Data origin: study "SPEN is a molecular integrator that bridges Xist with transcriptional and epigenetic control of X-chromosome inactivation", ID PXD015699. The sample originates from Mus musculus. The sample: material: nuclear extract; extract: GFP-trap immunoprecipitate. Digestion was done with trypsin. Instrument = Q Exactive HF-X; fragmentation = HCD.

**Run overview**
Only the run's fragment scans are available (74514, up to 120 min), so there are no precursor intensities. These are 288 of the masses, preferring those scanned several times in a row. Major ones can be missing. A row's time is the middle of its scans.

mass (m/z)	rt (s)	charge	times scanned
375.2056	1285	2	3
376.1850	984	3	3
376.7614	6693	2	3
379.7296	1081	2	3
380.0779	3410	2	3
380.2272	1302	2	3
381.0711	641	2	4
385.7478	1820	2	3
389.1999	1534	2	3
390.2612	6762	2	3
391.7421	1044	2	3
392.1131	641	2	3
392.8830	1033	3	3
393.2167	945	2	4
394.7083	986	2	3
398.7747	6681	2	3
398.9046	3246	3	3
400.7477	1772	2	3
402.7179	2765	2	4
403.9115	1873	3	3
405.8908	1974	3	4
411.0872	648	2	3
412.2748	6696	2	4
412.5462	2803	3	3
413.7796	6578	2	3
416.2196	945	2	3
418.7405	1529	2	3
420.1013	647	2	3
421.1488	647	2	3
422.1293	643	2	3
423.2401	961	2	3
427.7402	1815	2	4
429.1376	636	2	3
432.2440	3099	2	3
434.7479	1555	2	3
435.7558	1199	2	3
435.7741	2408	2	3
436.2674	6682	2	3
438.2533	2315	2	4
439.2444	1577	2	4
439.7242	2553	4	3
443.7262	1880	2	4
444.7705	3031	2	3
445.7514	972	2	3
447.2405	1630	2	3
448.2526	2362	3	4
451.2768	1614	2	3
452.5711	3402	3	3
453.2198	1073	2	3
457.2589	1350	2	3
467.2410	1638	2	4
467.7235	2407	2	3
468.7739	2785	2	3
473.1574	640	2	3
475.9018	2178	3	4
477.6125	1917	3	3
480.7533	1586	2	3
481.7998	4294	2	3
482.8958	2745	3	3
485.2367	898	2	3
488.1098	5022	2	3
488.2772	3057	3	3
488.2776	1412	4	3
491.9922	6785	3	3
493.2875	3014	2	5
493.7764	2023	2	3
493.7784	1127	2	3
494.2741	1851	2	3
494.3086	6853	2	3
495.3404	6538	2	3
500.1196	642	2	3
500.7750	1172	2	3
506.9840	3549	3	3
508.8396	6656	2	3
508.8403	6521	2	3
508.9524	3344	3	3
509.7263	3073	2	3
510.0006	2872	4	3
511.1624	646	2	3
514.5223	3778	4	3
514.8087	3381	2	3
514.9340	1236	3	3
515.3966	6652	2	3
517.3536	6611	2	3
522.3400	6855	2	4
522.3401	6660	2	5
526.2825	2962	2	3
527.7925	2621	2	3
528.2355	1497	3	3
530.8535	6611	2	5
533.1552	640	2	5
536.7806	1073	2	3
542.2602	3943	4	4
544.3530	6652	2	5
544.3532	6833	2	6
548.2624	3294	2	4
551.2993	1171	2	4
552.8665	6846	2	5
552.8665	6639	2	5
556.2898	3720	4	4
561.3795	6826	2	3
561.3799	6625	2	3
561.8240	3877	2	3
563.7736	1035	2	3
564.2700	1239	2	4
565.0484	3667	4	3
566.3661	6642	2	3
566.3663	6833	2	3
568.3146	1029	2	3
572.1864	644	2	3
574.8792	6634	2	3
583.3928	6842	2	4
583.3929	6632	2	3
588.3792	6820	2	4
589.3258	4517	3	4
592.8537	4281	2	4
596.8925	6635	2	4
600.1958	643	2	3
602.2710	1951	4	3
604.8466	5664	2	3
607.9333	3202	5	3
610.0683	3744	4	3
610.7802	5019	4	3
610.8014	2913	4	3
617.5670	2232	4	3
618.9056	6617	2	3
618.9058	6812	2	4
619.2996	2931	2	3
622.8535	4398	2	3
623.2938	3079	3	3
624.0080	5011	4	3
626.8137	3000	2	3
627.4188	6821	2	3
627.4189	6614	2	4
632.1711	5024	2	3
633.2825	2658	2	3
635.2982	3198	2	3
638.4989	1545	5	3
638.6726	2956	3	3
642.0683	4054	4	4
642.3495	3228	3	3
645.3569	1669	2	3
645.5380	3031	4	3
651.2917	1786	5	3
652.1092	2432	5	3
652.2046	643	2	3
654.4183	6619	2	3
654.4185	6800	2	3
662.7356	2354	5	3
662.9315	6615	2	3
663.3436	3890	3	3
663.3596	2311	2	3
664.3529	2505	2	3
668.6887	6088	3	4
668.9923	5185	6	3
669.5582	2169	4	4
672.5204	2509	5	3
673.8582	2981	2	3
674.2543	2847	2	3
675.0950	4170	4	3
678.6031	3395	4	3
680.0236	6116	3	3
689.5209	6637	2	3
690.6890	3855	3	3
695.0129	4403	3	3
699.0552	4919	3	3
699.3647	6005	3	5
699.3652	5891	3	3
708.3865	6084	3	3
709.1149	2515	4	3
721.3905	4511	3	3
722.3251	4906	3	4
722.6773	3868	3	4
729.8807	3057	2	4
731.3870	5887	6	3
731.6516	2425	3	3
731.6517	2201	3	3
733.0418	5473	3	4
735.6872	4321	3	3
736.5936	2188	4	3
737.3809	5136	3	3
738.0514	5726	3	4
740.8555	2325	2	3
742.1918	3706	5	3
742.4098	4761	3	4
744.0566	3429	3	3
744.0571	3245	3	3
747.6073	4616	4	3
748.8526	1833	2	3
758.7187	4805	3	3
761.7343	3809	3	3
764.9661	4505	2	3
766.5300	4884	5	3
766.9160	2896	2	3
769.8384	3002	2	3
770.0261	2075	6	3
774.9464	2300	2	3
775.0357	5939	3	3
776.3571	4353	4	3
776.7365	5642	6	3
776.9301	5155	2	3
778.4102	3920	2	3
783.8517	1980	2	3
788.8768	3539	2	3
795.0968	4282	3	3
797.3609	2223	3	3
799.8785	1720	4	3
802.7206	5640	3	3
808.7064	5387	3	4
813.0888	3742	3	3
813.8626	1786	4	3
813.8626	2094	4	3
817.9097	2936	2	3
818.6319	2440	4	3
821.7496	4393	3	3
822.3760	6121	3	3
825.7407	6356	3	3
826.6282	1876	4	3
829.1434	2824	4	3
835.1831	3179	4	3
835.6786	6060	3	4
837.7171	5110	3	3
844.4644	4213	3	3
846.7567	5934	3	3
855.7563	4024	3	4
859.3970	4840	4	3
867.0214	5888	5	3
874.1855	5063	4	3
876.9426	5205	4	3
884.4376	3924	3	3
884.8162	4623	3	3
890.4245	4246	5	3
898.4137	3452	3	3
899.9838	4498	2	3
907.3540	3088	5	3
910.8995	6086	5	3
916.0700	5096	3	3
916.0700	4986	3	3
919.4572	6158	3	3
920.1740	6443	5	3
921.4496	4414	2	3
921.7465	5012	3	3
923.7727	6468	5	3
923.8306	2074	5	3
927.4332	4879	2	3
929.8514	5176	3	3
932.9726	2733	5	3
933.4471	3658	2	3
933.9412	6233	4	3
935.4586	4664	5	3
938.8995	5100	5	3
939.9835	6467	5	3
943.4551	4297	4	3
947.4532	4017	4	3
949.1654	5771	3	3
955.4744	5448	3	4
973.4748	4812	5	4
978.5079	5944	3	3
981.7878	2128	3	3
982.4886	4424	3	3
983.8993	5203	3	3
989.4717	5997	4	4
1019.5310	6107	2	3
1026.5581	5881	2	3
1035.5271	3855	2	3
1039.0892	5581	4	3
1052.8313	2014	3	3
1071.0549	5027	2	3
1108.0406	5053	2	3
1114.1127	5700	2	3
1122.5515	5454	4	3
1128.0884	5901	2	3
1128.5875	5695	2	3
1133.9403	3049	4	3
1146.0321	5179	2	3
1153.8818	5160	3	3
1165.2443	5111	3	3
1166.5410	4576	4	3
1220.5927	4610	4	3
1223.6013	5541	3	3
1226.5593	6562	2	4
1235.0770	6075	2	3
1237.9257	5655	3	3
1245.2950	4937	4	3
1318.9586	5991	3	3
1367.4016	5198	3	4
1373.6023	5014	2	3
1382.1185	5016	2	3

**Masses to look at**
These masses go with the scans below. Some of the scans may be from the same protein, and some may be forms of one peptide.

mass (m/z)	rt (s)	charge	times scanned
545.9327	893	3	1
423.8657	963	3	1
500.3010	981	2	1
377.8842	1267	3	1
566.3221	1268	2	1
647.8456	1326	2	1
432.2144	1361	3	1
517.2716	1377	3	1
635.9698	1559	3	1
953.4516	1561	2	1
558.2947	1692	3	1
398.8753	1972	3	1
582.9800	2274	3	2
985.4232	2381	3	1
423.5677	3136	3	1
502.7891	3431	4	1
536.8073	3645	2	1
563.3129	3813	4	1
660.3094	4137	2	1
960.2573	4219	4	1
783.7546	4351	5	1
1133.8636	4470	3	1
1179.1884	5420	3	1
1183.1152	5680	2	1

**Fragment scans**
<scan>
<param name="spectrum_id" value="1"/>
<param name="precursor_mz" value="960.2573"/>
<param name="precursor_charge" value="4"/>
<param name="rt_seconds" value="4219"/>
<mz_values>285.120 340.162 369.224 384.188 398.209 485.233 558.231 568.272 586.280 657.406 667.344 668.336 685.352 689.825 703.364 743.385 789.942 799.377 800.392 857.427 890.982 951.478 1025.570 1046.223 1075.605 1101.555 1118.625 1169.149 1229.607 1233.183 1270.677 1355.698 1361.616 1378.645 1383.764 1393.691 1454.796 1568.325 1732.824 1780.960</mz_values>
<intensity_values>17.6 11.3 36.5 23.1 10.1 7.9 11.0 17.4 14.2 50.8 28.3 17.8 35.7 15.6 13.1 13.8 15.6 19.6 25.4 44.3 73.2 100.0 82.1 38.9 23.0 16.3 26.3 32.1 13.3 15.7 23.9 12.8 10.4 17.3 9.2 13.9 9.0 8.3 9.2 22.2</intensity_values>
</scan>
Marked peaks: 657.406 is y5; 1270.677 is y12; 1383.764 is y13; 1454.796 is y14; 1780.960 is y17; 890.982 is y17++; 1025.570 is y20++; 1118.625 is y22++; 1169.149 is y23++; 1233.183 is y24++; 1568.325 is y30++; 703.364 is b7; 285.120 is b3-H2O; 384.188 is b4-H2O; 485.233 is b5-H2O; 586.280 is b6-H2O; 685.352 is b7-H2O
Likeliest peptide: NTSVTTVPNMSQLQTSVGIVPTQAIATGPTADPEKRK [90%]
Likely co-fragmented peptide: MIQNQNAAFQPNQYQMLGGPGGYPPR [z=3] - 369.224 is y3; 743.385 is y7; 857.427 is y9; 1101.555 is y11; 1229.607 is y12

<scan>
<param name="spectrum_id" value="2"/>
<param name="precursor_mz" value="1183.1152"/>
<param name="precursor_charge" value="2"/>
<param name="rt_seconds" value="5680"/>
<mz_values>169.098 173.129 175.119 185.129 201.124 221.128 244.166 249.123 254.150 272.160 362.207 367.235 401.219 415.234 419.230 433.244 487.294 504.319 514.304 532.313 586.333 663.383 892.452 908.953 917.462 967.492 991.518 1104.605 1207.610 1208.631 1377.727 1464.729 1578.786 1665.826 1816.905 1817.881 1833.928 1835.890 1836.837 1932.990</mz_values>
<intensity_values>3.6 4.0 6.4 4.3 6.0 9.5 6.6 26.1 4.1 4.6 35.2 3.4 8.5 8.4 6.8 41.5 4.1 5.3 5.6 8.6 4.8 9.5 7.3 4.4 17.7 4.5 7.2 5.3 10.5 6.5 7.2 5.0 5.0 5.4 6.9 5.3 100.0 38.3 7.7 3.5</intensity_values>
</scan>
Marked peaks: 175.119 is y1; 663.383 is y5; 892.452 is y7; 991.518 is y8; 1104.605 is y9; 1207.610 is y10; 1377.727 is y12; 1578.786 is y14; 1665.826 is y15; 1833.928 is y17; 917.462 is y17++; 1932.990 is y18; 249.123 is b2; 362.207 is b3; 433.244 is b4; 532.313 is b5; 1816.905 is y17-NH3; 908.953 is y17-NH3++; 415.234 is b4-H2O; 514.304 is b5-H2O; 221.128 is a2; 504.319 is a5; 169.098 is internal-PA; 185.129 is internal-IA
Likeliest peptide: TFIAVPASNSGLCIVNDELFVR [99%]

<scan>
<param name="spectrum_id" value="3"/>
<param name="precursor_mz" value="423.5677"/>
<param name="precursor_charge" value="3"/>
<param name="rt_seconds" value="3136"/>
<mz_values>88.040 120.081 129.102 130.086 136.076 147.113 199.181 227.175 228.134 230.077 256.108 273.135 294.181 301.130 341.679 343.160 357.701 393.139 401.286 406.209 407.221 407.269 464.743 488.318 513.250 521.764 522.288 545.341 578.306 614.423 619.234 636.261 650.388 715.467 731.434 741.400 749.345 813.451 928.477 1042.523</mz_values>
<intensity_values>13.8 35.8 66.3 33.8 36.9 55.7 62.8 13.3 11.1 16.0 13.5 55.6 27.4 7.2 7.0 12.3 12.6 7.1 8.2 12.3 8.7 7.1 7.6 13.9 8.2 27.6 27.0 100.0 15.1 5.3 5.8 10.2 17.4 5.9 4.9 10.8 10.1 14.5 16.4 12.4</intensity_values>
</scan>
Marked peaks: 147.113 is y1; 294.181 is y2; 407.269 is y3; 522.288 is y4; 650.388 is y5; 813.451 is y6; 928.477 is y7; 464.743 is y7++; 1042.523 is y8; 521.764 is y8++; 578.306 is y9++; 227.175 is b2; 129.102 is y1-H2O; 130.086 is y1-NH3; 513.250 is y8-NH3++; 199.181 is a2; 228.134 is internal-IN; 230.077 is internal-ND; 343.160 is internal-IND; 393.139 is internal-NDY; 88.040 is immonium D; 120.081 is immonium F; 136.076 is immonium Y
Likeliest peptide: IINDYKDIFK [99%]

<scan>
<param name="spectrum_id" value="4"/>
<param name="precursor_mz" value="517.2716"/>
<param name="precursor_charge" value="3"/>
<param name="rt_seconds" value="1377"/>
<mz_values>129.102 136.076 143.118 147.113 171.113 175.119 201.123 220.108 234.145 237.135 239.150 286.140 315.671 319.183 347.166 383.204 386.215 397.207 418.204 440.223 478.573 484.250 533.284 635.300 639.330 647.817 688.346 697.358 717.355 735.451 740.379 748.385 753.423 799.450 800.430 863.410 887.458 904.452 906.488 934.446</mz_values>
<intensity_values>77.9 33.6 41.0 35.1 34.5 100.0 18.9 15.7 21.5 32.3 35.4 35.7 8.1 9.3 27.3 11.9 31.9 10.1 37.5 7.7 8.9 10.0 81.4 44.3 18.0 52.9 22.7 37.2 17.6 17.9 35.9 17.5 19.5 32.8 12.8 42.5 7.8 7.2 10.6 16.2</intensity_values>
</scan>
Marked peaks: 175.119 is y1; 386.215 is y3; 647.817 is y10++; 484.250 is y11+++; 533.284 is b4; 315.671 is b5++; 397.207 is b6++; 688.346 is b11++; 639.330 is y5-NH3; 740.379 is y6-NH3; 717.355 is y11-NH3++; 239.150 is b2-NH3; 136.076 is immonium Y
Likeliest peptide: VRYNPYTNRPNR [99%]

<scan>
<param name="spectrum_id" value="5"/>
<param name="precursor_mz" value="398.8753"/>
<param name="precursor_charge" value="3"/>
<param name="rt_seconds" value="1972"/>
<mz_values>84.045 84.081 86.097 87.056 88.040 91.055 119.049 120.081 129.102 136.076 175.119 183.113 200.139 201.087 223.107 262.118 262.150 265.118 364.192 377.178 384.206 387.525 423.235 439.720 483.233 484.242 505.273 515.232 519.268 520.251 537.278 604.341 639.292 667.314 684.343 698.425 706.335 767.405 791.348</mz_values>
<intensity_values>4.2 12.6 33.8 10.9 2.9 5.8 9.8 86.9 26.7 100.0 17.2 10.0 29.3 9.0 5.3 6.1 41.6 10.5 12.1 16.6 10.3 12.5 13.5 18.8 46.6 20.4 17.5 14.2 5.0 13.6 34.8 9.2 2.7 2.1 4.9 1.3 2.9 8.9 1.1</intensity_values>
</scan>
Marked peaks: 175.119 is y1; 262.150 is y2; 377.178 is y3; 505.273 is y4; 604.341 is y5; 767.405 is y6; 384.206 is y6++; 484.242 is y8++; 439.720 is y7-H2O++; 87.056 is a1; 200.139 is a2; 201.087 is internal-AE; 84.045 is immonium E-H2O; 84.081 is immonium K-NH3; 86.097 is immonium L/I; 88.040 is immonium D; 136.076 is immonium Y
Likeliest peptide: NLAEYVKDSR [99%]

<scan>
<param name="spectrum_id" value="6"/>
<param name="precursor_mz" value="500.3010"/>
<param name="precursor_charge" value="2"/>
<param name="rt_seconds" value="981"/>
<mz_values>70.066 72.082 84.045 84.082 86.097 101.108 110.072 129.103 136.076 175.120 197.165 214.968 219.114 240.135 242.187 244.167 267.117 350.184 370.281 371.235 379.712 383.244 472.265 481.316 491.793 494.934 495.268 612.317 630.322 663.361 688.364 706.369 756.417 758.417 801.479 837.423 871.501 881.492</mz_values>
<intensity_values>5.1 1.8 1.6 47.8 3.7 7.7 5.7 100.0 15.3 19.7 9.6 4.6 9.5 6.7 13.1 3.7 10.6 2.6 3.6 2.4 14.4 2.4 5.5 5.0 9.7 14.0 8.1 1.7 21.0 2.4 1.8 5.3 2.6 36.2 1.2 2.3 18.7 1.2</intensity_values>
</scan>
Marked peaks: 175.120 is y1; 630.322 is y5; 758.417 is y6; 379.712 is y6++; 871.501 is y7; 242.187 is b2; 370.281 is b3; 612.317 is y5-H2O; 481.316 is b4-H2O; 101.108 is a1; 491.793 is precursor-NH3++; 70.066 is immonium P; 84.045 is immonium E-H2O; 84.082 is immonium K-NH3; 86.097 is immonium L/I
Likeliest peptide: KLKEPTQR [95%]

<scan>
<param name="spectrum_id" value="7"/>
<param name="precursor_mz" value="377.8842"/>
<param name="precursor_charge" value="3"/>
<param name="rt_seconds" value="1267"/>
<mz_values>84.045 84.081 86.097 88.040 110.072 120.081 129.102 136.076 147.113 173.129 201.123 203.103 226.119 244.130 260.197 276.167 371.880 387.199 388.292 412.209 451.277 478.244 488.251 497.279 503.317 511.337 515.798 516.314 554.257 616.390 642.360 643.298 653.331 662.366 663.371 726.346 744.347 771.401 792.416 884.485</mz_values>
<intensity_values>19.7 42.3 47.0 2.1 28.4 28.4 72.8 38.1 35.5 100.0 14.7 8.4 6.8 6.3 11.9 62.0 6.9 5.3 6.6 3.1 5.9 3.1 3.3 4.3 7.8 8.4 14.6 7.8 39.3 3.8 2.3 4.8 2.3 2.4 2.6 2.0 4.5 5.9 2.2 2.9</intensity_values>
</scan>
Marked peaks: 147.113 is y1; 260.197 is y2; 388.292 is y3; 503.317 is y4; 451.277 is y7++; 515.798 is y8++; 387.199 is b3; 744.347 is b6; 129.102 is y1-H2O; 726.346 is b6-H2O; 203.103 is a2; 371.880 is precursor-H2O+++; 84.045 is immonium E-H2O; 84.081 is immonium K-NH3; 86.097 is immonium L/I; 88.040 is immonium D
Likeliest peptide: TERELDKIK [99%]

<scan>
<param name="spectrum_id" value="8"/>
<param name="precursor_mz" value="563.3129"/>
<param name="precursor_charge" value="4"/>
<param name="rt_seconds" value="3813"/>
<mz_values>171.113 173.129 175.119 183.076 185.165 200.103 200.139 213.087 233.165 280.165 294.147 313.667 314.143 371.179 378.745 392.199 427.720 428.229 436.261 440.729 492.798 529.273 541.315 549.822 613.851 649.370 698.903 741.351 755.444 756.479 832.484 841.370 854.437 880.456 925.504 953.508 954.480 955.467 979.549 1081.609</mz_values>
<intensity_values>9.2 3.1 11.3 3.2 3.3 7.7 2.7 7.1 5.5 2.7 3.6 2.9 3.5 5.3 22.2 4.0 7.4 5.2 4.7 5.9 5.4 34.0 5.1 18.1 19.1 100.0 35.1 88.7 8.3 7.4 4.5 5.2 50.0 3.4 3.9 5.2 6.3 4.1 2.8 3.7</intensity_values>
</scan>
Marked peaks: 175.119 is y1; 756.479 is y6; 378.745 is y6++; 436.261 is y7++; 492.798 is y8++; 549.822 is y9++; 613.851 is y10++; 649.370 is y11++; 698.903 is y12++; 755.444 is y13++; 171.113 is b2; 529.273 is b5; 313.667 is b6++; 741.351 is b7; 371.179 is b7++; 854.437 is b8; 427.720 is b8++; 953.508 is b9; 541.315 is y4-NH3; 1081.609 is y9-NH3; 925.504 is a9; 200.103 is internal-AQ; 213.087 is internal-DP; 314.143 is internal-AQN
Likeliest peptide: GLRSDPDLVAQNIDVVLNRR [99%]

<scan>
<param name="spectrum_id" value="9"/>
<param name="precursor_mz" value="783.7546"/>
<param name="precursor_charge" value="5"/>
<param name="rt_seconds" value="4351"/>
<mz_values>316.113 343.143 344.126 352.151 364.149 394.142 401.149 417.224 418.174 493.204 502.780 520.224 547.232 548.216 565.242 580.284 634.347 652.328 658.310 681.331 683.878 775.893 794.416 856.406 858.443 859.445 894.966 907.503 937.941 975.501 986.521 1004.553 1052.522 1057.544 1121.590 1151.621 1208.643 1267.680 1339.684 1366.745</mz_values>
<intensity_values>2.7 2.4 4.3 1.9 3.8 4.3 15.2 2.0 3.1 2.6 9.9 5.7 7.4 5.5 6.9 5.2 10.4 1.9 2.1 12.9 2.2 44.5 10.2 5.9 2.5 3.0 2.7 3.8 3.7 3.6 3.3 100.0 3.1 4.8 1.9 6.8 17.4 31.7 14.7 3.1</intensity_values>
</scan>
Marked peaks: 652.328 is y11++; 856.406 is y15++; 937.941 is y16++; 394.142 is b3; 493.204 is b4
Likeliest peptide: DFMVQGGDFSEGNGRGGESIYGGFFEDESFAVKHNK [60%]
Likely co-fragmented peptide: TFDEAASTYVPIAQQVEAFHK [z=3] - 364.149 is b3; 858.443 is y7; 1057.544 is y9; 1267.680 is y11; 1366.745 is y12

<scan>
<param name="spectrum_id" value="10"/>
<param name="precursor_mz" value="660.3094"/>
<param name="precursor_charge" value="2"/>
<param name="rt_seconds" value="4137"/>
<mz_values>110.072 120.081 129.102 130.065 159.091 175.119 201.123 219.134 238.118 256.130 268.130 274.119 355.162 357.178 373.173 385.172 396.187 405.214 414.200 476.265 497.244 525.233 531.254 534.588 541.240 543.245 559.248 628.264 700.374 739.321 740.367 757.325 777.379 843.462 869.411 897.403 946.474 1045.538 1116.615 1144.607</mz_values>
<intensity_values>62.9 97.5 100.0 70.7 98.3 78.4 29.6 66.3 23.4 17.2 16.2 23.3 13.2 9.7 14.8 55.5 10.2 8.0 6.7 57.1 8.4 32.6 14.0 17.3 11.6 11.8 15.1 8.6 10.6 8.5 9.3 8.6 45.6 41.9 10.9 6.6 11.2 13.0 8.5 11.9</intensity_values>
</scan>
Marked peaks: 219.134 is y2; 405.214 is y3; 777.379 is y7; 256.130 is b3; 414.200 is b5; 543.245 is b6; 201.123 is y2-H2O; 238.118 is b3-H2O; 396.187 is b5-H2O; 525.233 is b6-H2O; 897.403 is b10-H2O; 357.178 is internal-TPSA; 373.173 is internal-PSTS; 385.172 is internal-PSAE; 559.248 is internal-PSTSW; 159.091 is immonium W
Likeliest peptide: GTPSAEPSTSWSL [90%]

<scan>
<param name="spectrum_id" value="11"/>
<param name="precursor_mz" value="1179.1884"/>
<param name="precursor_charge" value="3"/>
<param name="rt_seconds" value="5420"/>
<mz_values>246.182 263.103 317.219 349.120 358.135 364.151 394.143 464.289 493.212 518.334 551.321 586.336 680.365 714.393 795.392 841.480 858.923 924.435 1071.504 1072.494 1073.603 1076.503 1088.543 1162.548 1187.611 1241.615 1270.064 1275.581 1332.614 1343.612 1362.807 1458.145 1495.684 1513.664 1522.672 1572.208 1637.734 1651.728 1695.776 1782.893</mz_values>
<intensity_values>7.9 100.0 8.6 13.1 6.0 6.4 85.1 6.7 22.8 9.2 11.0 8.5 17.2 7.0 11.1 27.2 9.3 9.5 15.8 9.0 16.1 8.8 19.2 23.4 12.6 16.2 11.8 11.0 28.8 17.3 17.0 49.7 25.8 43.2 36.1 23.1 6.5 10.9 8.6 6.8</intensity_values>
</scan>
Marked peaks: 246.182 is y2; 317.219 is y3; 464.289 is y4; 551.321 is y5; 680.365 is y6; 795.392 is y7; 924.435 is y8; 1071.504 is y9; 1275.581 is y11; 1332.614 is y12; 1495.684 is y13; 1695.776 is y15; 1076.503 is y20++; 1270.064 is y24++; 1343.612 is y25++; 1458.145 is y28++; 263.103 is b2; 394.143 is b3; 493.212 is b4; 1513.664 is y29-NH3++; 358.135 is internal-QGGD; 364.151 is internal-FSE
Likeliest peptide: DFMVQGGDFSEGNGRGGESIYGGFFEDESFAVK [99%]

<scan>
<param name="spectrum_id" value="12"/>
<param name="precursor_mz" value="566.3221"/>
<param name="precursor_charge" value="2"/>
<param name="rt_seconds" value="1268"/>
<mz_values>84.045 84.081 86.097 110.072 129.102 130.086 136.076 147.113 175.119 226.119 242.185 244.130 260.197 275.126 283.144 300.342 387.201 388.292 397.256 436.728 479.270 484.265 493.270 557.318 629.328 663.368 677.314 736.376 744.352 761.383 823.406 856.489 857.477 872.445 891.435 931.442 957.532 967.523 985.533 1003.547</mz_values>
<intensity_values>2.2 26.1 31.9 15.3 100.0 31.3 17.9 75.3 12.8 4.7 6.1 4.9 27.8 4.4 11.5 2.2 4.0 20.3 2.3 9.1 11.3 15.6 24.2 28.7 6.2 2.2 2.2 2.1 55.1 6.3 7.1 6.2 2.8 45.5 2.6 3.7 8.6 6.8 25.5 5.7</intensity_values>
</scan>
Same neutral mass as scan 7, in a different charge state and at about the same time. The peaks in common include that scan's b3, b6, y1, y2 and y3.
Marked peaks: 147.113 is y1; 260.197 is y2; 388.292 is y3; 387.201 is b3; 629.328 is b5; 744.352 is b6; 872.445 is b7; 436.728 is b7++; 985.533 is b8; 493.270 is b8++; 129.102 is y1-H2O; 130.086 is y1-NH3; 242.185 is y2-H2O; 967.523 is b8-H2O; 484.265 is b8-H2O++; 957.532 is a8; 557.318 is precursor-H2O++; 244.130 is internal-DK; 84.045 is immonium E-H2O; 84.081 is immonium K-NH3; 86.097 is immonium L/I
Likeliest peptide: TERELDKIK [99%]

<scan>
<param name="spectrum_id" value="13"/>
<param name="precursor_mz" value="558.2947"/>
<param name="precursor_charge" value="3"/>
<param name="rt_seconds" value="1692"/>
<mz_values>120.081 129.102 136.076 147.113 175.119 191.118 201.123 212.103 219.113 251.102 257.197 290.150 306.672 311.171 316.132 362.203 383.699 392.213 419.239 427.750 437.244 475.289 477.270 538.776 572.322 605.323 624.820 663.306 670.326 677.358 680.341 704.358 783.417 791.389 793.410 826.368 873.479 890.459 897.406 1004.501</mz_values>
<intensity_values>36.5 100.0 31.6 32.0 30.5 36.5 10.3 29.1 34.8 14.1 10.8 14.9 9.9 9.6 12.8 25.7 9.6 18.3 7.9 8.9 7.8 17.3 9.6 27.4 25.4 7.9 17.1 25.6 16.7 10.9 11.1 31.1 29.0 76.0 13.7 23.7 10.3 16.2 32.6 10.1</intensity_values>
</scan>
Marked peaks: 147.113 is y1; 362.203 is y3; 475.289 is y4; 704.358 is y6; 791.389 is y7; 890.459 is y8; 1004.501 is y9; 257.197 is b2; 129.102 is b2++; 572.322 is b5; 783.417 is b7; 392.213 is b7++; 383.699 is b7-NH3++; 201.123 is internal-LS; 212.103 is internal-PN; 311.171 is internal-PNV; 316.132 is internal-PSM
Likeliest peptide: KKPSMPNVSNDLSQK [99%]

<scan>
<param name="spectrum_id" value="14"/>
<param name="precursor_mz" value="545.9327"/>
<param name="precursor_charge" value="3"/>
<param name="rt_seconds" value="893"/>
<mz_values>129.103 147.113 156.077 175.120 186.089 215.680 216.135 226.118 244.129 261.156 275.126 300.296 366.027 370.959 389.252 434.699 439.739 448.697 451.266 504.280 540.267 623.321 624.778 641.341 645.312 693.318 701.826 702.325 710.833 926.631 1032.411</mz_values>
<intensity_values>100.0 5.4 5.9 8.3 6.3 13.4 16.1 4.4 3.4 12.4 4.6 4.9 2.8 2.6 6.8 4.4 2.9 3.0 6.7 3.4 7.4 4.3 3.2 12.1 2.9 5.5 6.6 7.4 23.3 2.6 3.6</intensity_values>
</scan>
Marked peaks: 147.113 is y1; 261.156 is y2; 389.252 is y3; 504.280 is y4; 641.341 is y5; 710.833 is y12++; 216.135 is b2; 448.697 is b8++; 129.103 is y1-H2O; 244.129 is y2-NH3; 623.321 is y5-H2O; 701.826 is y12-H2O++; 702.325 is y12-NH3++
Likeliest peptide: SKGQENDHVHDKNK [99%]

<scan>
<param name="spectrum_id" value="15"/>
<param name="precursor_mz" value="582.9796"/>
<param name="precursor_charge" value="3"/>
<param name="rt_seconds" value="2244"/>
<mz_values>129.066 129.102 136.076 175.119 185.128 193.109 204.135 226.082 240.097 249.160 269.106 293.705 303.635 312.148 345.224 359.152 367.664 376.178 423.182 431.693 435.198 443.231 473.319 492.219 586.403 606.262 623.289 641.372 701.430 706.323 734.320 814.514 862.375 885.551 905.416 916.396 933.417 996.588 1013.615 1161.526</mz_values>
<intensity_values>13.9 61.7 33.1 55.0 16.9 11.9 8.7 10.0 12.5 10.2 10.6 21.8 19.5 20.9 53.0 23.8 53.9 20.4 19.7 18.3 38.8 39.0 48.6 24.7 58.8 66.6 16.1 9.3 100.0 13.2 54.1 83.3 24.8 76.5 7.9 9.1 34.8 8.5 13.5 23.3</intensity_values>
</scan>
Marked peaks: 175.119 is y1; 345.224 is y3; 473.319 is y4; 586.403 is y5; 293.705 is y5++; 701.430 is y6; 814.514 is y7; 885.551 is y8; 1013.615 is y9; 435.198 is b3; 492.219 is b4; 606.262 is b5; 303.635 is b5++; 734.320 is b6; 367.664 is b6++; 862.375 is b7; 431.693 is b7++; 933.417 is b8; 1161.526 is b10; 996.588 is y9-NH3; 359.152 is b6-NH3++; 423.182 is b7-NH3++; 916.396 is b8-NH3; 706.323 is a6; 905.416 is a8; 185.128 is internal-AL; 136.076 is immonium Y
Likeliest peptide: RYDGNQQALDLKGLR [99%]

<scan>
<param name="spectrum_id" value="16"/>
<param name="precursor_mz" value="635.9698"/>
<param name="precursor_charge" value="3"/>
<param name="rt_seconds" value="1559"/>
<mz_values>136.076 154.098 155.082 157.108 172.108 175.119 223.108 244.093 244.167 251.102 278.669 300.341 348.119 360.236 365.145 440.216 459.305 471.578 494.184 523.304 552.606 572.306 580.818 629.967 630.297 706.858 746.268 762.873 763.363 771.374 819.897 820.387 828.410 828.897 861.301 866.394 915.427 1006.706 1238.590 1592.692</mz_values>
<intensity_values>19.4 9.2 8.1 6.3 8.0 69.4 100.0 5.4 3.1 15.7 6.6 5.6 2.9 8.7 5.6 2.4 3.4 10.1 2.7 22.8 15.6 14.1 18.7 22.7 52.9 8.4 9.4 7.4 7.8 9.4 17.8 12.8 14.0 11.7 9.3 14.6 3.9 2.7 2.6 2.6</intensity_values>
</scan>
Marked peaks: 175.119 is y1; 278.669 is y4++; 523.304 is y8++; 580.818 is y9++; 706.858 is y11++; 771.374 is y12++; 828.410 is y13++; 552.606 is y13+++; 251.102 is b2; 365.145 is b3; 494.184 is b4; 746.268 is b6; 861.301 is b7; 866.394 is b14++; 157.108 is y1-H2O; 572.306 is y9-NH3++; 762.873 is y12-NH3++; 819.897 is y13-NH3++; 348.119 is b3-NH3; 223.108 is a2; 629.967 is precursor-H2O+++; 630.297 is precursor-NH3+++; 244.093 is internal-NE; 136.076 is immonium Y
Likeliest peptide: SYNEHDDRVSFPQRR [99%]

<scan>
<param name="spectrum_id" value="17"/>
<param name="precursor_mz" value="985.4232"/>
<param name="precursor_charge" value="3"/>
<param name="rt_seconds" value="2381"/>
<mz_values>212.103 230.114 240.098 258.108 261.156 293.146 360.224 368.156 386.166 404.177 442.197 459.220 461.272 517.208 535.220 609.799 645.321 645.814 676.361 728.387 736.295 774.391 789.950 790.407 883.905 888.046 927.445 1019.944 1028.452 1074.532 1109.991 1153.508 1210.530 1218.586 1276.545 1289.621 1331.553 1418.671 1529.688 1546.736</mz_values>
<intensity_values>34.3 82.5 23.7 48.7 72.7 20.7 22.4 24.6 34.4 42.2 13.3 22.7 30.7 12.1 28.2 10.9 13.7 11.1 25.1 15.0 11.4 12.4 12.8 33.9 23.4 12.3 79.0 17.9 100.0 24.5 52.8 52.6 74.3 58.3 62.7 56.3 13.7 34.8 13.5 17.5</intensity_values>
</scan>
Marked peaks: 261.156 is y2; 360.224 is y3; 461.272 is y4; 676.361 is y6; 790.407 is y7; 1074.532 is y9; 1218.586 is y11; 609.799 is y11++; 1289.621 is y12; 645.321 is y12++; 1418.671 is y13; 1546.736 is y14; 883.905 is y16++; 1028.452 is y19++; 1109.991 is y20++; 1153.508 is y21++; 1210.530 is y22++; 404.177 is b4; 535.220 is b5; 736.295 is b7; 1529.688 is y14-NH3; 1019.944 is y19-NH3++; 1331.553 is y24-NH3++; 258.108 is b3-H2O; 386.166 is b4-H2O; 517.208 is b5-H2O; 212.103 is internal-TQ-H2O; 230.114 is internal-TQ
Likeliest peptide: SSTQMNSYSDSGYQEAGSFHNSQTVNK [99%]

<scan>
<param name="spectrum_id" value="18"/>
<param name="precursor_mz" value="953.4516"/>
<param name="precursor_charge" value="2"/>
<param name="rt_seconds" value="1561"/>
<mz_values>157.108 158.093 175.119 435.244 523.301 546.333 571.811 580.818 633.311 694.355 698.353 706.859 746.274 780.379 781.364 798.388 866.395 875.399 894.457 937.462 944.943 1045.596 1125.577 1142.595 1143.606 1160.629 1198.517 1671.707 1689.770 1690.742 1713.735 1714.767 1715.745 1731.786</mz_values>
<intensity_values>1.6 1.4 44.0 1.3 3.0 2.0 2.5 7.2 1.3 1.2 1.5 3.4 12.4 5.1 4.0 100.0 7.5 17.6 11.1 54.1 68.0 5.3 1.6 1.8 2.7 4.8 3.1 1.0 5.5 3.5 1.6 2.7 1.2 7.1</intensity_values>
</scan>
The same neutral mass as scan 16, at another charge and at about the same time. Recurring here: scan 16's b6, b14++, y1, y8++, y9++ and y11++.
Marked peaks: 175.119 is y1; 1045.596 is y8; 523.301 is y8++; 1160.629 is y9; 580.818 is y9++; 706.859 is y11++; 746.274 is b6; 1731.786 is b14; 866.395 is b14++; 157.108 is y1-H2O; 158.093 is y1-NH3; 1143.606 is y9-NH3; 571.811 is y9-H2O++; 698.353 is y11-NH3++; 1714.767 is b14-NH3; 944.943 is precursor-NH3++
Likeliest peptide: SYNEHDDRVSFPQRR [90%]

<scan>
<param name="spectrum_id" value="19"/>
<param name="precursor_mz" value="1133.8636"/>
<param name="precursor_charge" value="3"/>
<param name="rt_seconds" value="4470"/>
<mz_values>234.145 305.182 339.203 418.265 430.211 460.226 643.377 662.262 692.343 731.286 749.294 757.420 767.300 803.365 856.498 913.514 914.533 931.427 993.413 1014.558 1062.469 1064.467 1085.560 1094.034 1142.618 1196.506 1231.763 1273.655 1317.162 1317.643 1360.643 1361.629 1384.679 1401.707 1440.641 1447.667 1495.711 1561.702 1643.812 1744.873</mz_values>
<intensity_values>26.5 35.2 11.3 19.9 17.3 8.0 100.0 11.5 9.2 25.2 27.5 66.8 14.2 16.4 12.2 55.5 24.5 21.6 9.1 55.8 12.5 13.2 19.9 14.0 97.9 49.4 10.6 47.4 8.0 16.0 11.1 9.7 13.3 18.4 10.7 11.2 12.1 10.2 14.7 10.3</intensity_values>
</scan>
Marked peaks: 234.145 is y2; 305.182 is y3; 418.265 is y4; 643.377 is y6; 757.420 is y7; 856.498 is y8; 913.514 is y9; 1014.558 is y10; 1142.618 is y12; 1273.655 is y13; 1401.707 is y14; 1643.812 is y17; 1744.873 is y18; 1360.643 is y27++; 767.300 is b8; 1196.506 is b12; 1440.641 is b14; 1384.679 is y14-NH3; 1094.034 is y22-NH3++; 662.262 is b7-H2O; 749.294 is b8-H2O; 993.413 is b10-H2O; 339.203 is internal-PQL; 430.211 is internal-PFGQ
Likeliest peptide: MGMTGTTSPFGQPFSQTGGQQMGATGVNPQLASK [99%]

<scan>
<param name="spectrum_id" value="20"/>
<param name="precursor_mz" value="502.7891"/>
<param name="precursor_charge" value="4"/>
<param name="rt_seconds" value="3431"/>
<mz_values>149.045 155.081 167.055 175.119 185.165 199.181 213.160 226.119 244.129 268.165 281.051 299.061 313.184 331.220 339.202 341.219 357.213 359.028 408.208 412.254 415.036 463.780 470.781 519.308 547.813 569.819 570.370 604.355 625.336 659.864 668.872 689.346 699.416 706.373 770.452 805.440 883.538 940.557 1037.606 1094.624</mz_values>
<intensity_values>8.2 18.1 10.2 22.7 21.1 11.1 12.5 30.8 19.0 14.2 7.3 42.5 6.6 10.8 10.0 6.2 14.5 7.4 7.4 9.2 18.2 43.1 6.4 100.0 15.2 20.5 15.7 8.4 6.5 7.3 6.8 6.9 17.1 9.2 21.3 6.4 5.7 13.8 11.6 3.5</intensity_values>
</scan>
Marked peaks: 175.119 is y1; 331.220 is y2; 463.780 is y8++; 569.819 is y10++; 668.872 is y12++; 213.160 is b2; 341.219 is b3; 412.254 is b4; 659.864 is y12-H2O++; 185.165 is a2; 357.213 is internal-LKD
Likeliest peptide: LVQAIFPTPDPAALKDRR [90%]

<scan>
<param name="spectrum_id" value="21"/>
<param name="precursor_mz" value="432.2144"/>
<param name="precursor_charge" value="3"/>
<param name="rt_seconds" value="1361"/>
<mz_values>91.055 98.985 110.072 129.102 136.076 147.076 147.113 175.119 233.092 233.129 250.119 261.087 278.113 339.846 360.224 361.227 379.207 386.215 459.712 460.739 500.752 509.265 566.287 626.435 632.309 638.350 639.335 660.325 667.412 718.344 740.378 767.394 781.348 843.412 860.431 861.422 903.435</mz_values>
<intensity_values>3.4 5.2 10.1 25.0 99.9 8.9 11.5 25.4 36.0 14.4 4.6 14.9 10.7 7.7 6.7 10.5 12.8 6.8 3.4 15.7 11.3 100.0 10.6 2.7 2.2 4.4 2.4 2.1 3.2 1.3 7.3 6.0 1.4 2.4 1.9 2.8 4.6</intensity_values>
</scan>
Relative to scan 4, this peptide measures about 255.17 Da lighter. Shared peaks include that scan's y1 and y3. Moved by the same mass: that scan's b4 to 278.113 (b2 here).
Marked peaks: 175.119 is y1; 386.215 is y3; 379.207 is y6++; 460.739 is y7++; 509.265 is y8++; 339.846 is y8+++; 566.287 is y9++; 278.113 is b2; 639.335 is y5-NH3; 740.378 is y6-NH3; 903.435 is y7-NH3; 500.752 is y8-NH3++; 261.087 is b2-NH3; 250.119 is a2; 136.076 is immonium Y
Likeliest peptide: YNPYTNRPNR [99%]

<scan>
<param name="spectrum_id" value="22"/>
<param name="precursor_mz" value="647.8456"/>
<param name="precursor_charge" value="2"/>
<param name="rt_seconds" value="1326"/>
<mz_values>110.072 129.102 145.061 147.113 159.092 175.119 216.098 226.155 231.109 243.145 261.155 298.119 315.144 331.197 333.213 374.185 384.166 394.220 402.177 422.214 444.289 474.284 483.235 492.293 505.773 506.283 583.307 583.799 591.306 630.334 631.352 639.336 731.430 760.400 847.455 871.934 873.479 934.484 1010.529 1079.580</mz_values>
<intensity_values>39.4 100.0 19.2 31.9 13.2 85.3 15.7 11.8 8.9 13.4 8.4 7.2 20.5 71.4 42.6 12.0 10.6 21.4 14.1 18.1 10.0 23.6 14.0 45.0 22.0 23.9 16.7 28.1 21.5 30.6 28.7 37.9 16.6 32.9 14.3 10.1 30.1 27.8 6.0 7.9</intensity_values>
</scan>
Marked peaks: 147.113 is y1; 261.155 is y2; 631.352 is y5; 760.400 is y6; 873.479 is y7; 1010.529 is y8; 505.773 is y8++; 591.306 is y10++; 422.214 is b4; 129.102 is y1-H2O; 243.145 is y2-H2O; 394.220 is a4; 639.336 is precursor-NH3++; 110.072 is immonium H
Likeliest peptide: LGNHLEDRVNK [99%]

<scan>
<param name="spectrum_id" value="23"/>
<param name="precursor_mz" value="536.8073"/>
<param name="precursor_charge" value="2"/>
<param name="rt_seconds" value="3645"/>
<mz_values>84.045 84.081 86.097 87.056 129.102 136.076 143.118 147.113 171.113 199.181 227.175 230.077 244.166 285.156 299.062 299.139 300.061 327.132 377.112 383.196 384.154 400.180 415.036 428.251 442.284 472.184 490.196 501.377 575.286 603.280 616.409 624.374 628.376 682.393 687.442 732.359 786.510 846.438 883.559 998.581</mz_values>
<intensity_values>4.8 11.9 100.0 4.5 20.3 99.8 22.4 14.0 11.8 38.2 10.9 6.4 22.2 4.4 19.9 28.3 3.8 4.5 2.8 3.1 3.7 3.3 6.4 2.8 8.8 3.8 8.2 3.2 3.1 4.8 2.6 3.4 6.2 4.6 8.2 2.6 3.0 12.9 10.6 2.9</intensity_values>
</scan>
Marked peaks: 147.113 is y1; 244.166 is y2; 846.438 is y8; 227.175 is b2; 603.280 is b6; 129.102 is y1-H2O; 199.181 is a2; 575.286 is a6; 377.112 is internal-SCGE; 84.045 is immonium E-H2O; 84.081 is immonium K-NH3; 86.097 is immonium L/I
Likeliest peptide: ILSCGELIPK [90%]
Likely co-fragmented peptide: YYGINDPVADKLLK [z=3] - 327.132 is b2; 384.154 is b3; 501.377 is y4; 687.442 is y6; 786.510 is y7; 883.559 is y8; 998.581 is y9

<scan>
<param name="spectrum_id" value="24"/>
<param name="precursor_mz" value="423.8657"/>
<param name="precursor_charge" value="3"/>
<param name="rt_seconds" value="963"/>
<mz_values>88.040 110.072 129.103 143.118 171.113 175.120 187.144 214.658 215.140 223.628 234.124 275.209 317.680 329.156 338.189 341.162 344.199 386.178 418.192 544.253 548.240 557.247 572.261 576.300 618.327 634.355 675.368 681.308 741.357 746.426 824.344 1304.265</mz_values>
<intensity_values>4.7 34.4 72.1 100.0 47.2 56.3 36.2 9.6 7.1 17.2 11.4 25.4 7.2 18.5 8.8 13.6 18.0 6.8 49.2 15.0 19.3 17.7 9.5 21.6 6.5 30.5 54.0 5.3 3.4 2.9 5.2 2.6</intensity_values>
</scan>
Marked peaks: 175.120 is y1; 223.628 is y3++; 557.247 is y9++; 329.156 is b3; 386.178 is b4; 572.261 is b5; 824.344 is b7; 548.240 is b9++; 544.253 is y4-NH3; 681.308 is y5-NH3; 341.162 is y5-NH3++; 418.192 is precursor-NH3+++; 88.040 is immonium D; 110.072 is immonium H
Likeliest peptide: RGDGWHDRDR [99%]

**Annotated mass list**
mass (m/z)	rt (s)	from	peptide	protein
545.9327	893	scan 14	SKGQENDHVHDKNK	Ppig
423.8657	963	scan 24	RGDGWHDRDR	Nxf1
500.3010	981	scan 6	KLKEPTQR	Nxf1
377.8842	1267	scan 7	TERELDKIK	Nxf1
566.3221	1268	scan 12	TERELDKIK	Nxf1
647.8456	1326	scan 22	LGNHLEDRVNK	Crebbp
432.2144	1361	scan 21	YNPYTNRPNR	Nxf1
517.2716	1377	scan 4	VRYNPYTNRPNR	Nxf1
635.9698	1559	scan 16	SYNEHDDRVSFPQRR	Nxf1
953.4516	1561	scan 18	SYNEHDDRVSFPQRR	Nxf1
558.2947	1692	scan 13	KKPSMPNVSNDLSQK	Crebbp
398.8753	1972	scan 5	NLAEYVKDSR	Nxf1
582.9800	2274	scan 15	RYDGNQQALDLKGLR	Nxf1
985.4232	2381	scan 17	SSTQMNSYSDSGYQEAGSFHNSQTVNK	Pkp4
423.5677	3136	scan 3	IINDYKDIFK	Crebbp
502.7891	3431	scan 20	LVQAIFPTPDPAALKDRR	Crebbp (or a close relative)
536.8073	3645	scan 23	ILSCGELIPK	Ppig
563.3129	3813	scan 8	GLRSDPDLVAQNIDVVLNRR	Nxf1
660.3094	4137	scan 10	GTPSAEPSTSWSL	Arid3b
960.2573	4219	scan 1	NTSVTTVPNMSQLQTSVGIVPTQAIATGPTADPEKRK	Crebbp
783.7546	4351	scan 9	DFMVQGGDFSEGNGRGGESIYGGFFEDESFAVKHNK (uncertain)	Ppig, if the peptide is right
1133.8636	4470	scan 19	MGMTGTTSPFGQPFSQTGGQQMGATGVNPQLASK	Crebbp
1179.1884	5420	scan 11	DFMVQGGDFSEGNGRGGESIYGGFFEDESFAVK	Ppig
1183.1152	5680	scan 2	TFIAVPASNSGLCIVNDELFVR	Nxf1

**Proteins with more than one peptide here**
- Scans 1, 3, 13, 19, 20 and 22: 6 peptides of Histone lysine acetyltransferase CREBBP (Crebbp, P45481). These scans cover residues 266-299, 315-351, 607-624, 1335-1345, 1516-1525 and 1607-1621 of its 2441 residues. 1 of the peptides could also come from a close relative.
- Scans 2, 4, 5, 6, 7, 8, 12, 15, 16, 18, 21 and 24: 10 peptides of Nuclear RNA export factor 1 (Nxf1, Q99JX7). These scans cover residues 7-21, 69-90, 218-249, 304-312, 430-439, 443-450 and 515-536 of its 618 residues.
- Scans 11, 14 and 23: 3 peptides of Peptidyl-prolyl cis-trans isomerase G (Ppig, A2AR02). These scans cover residues 71-103, 171-180 and 723-736 of its 752 residues. Scan 9 may belong here too.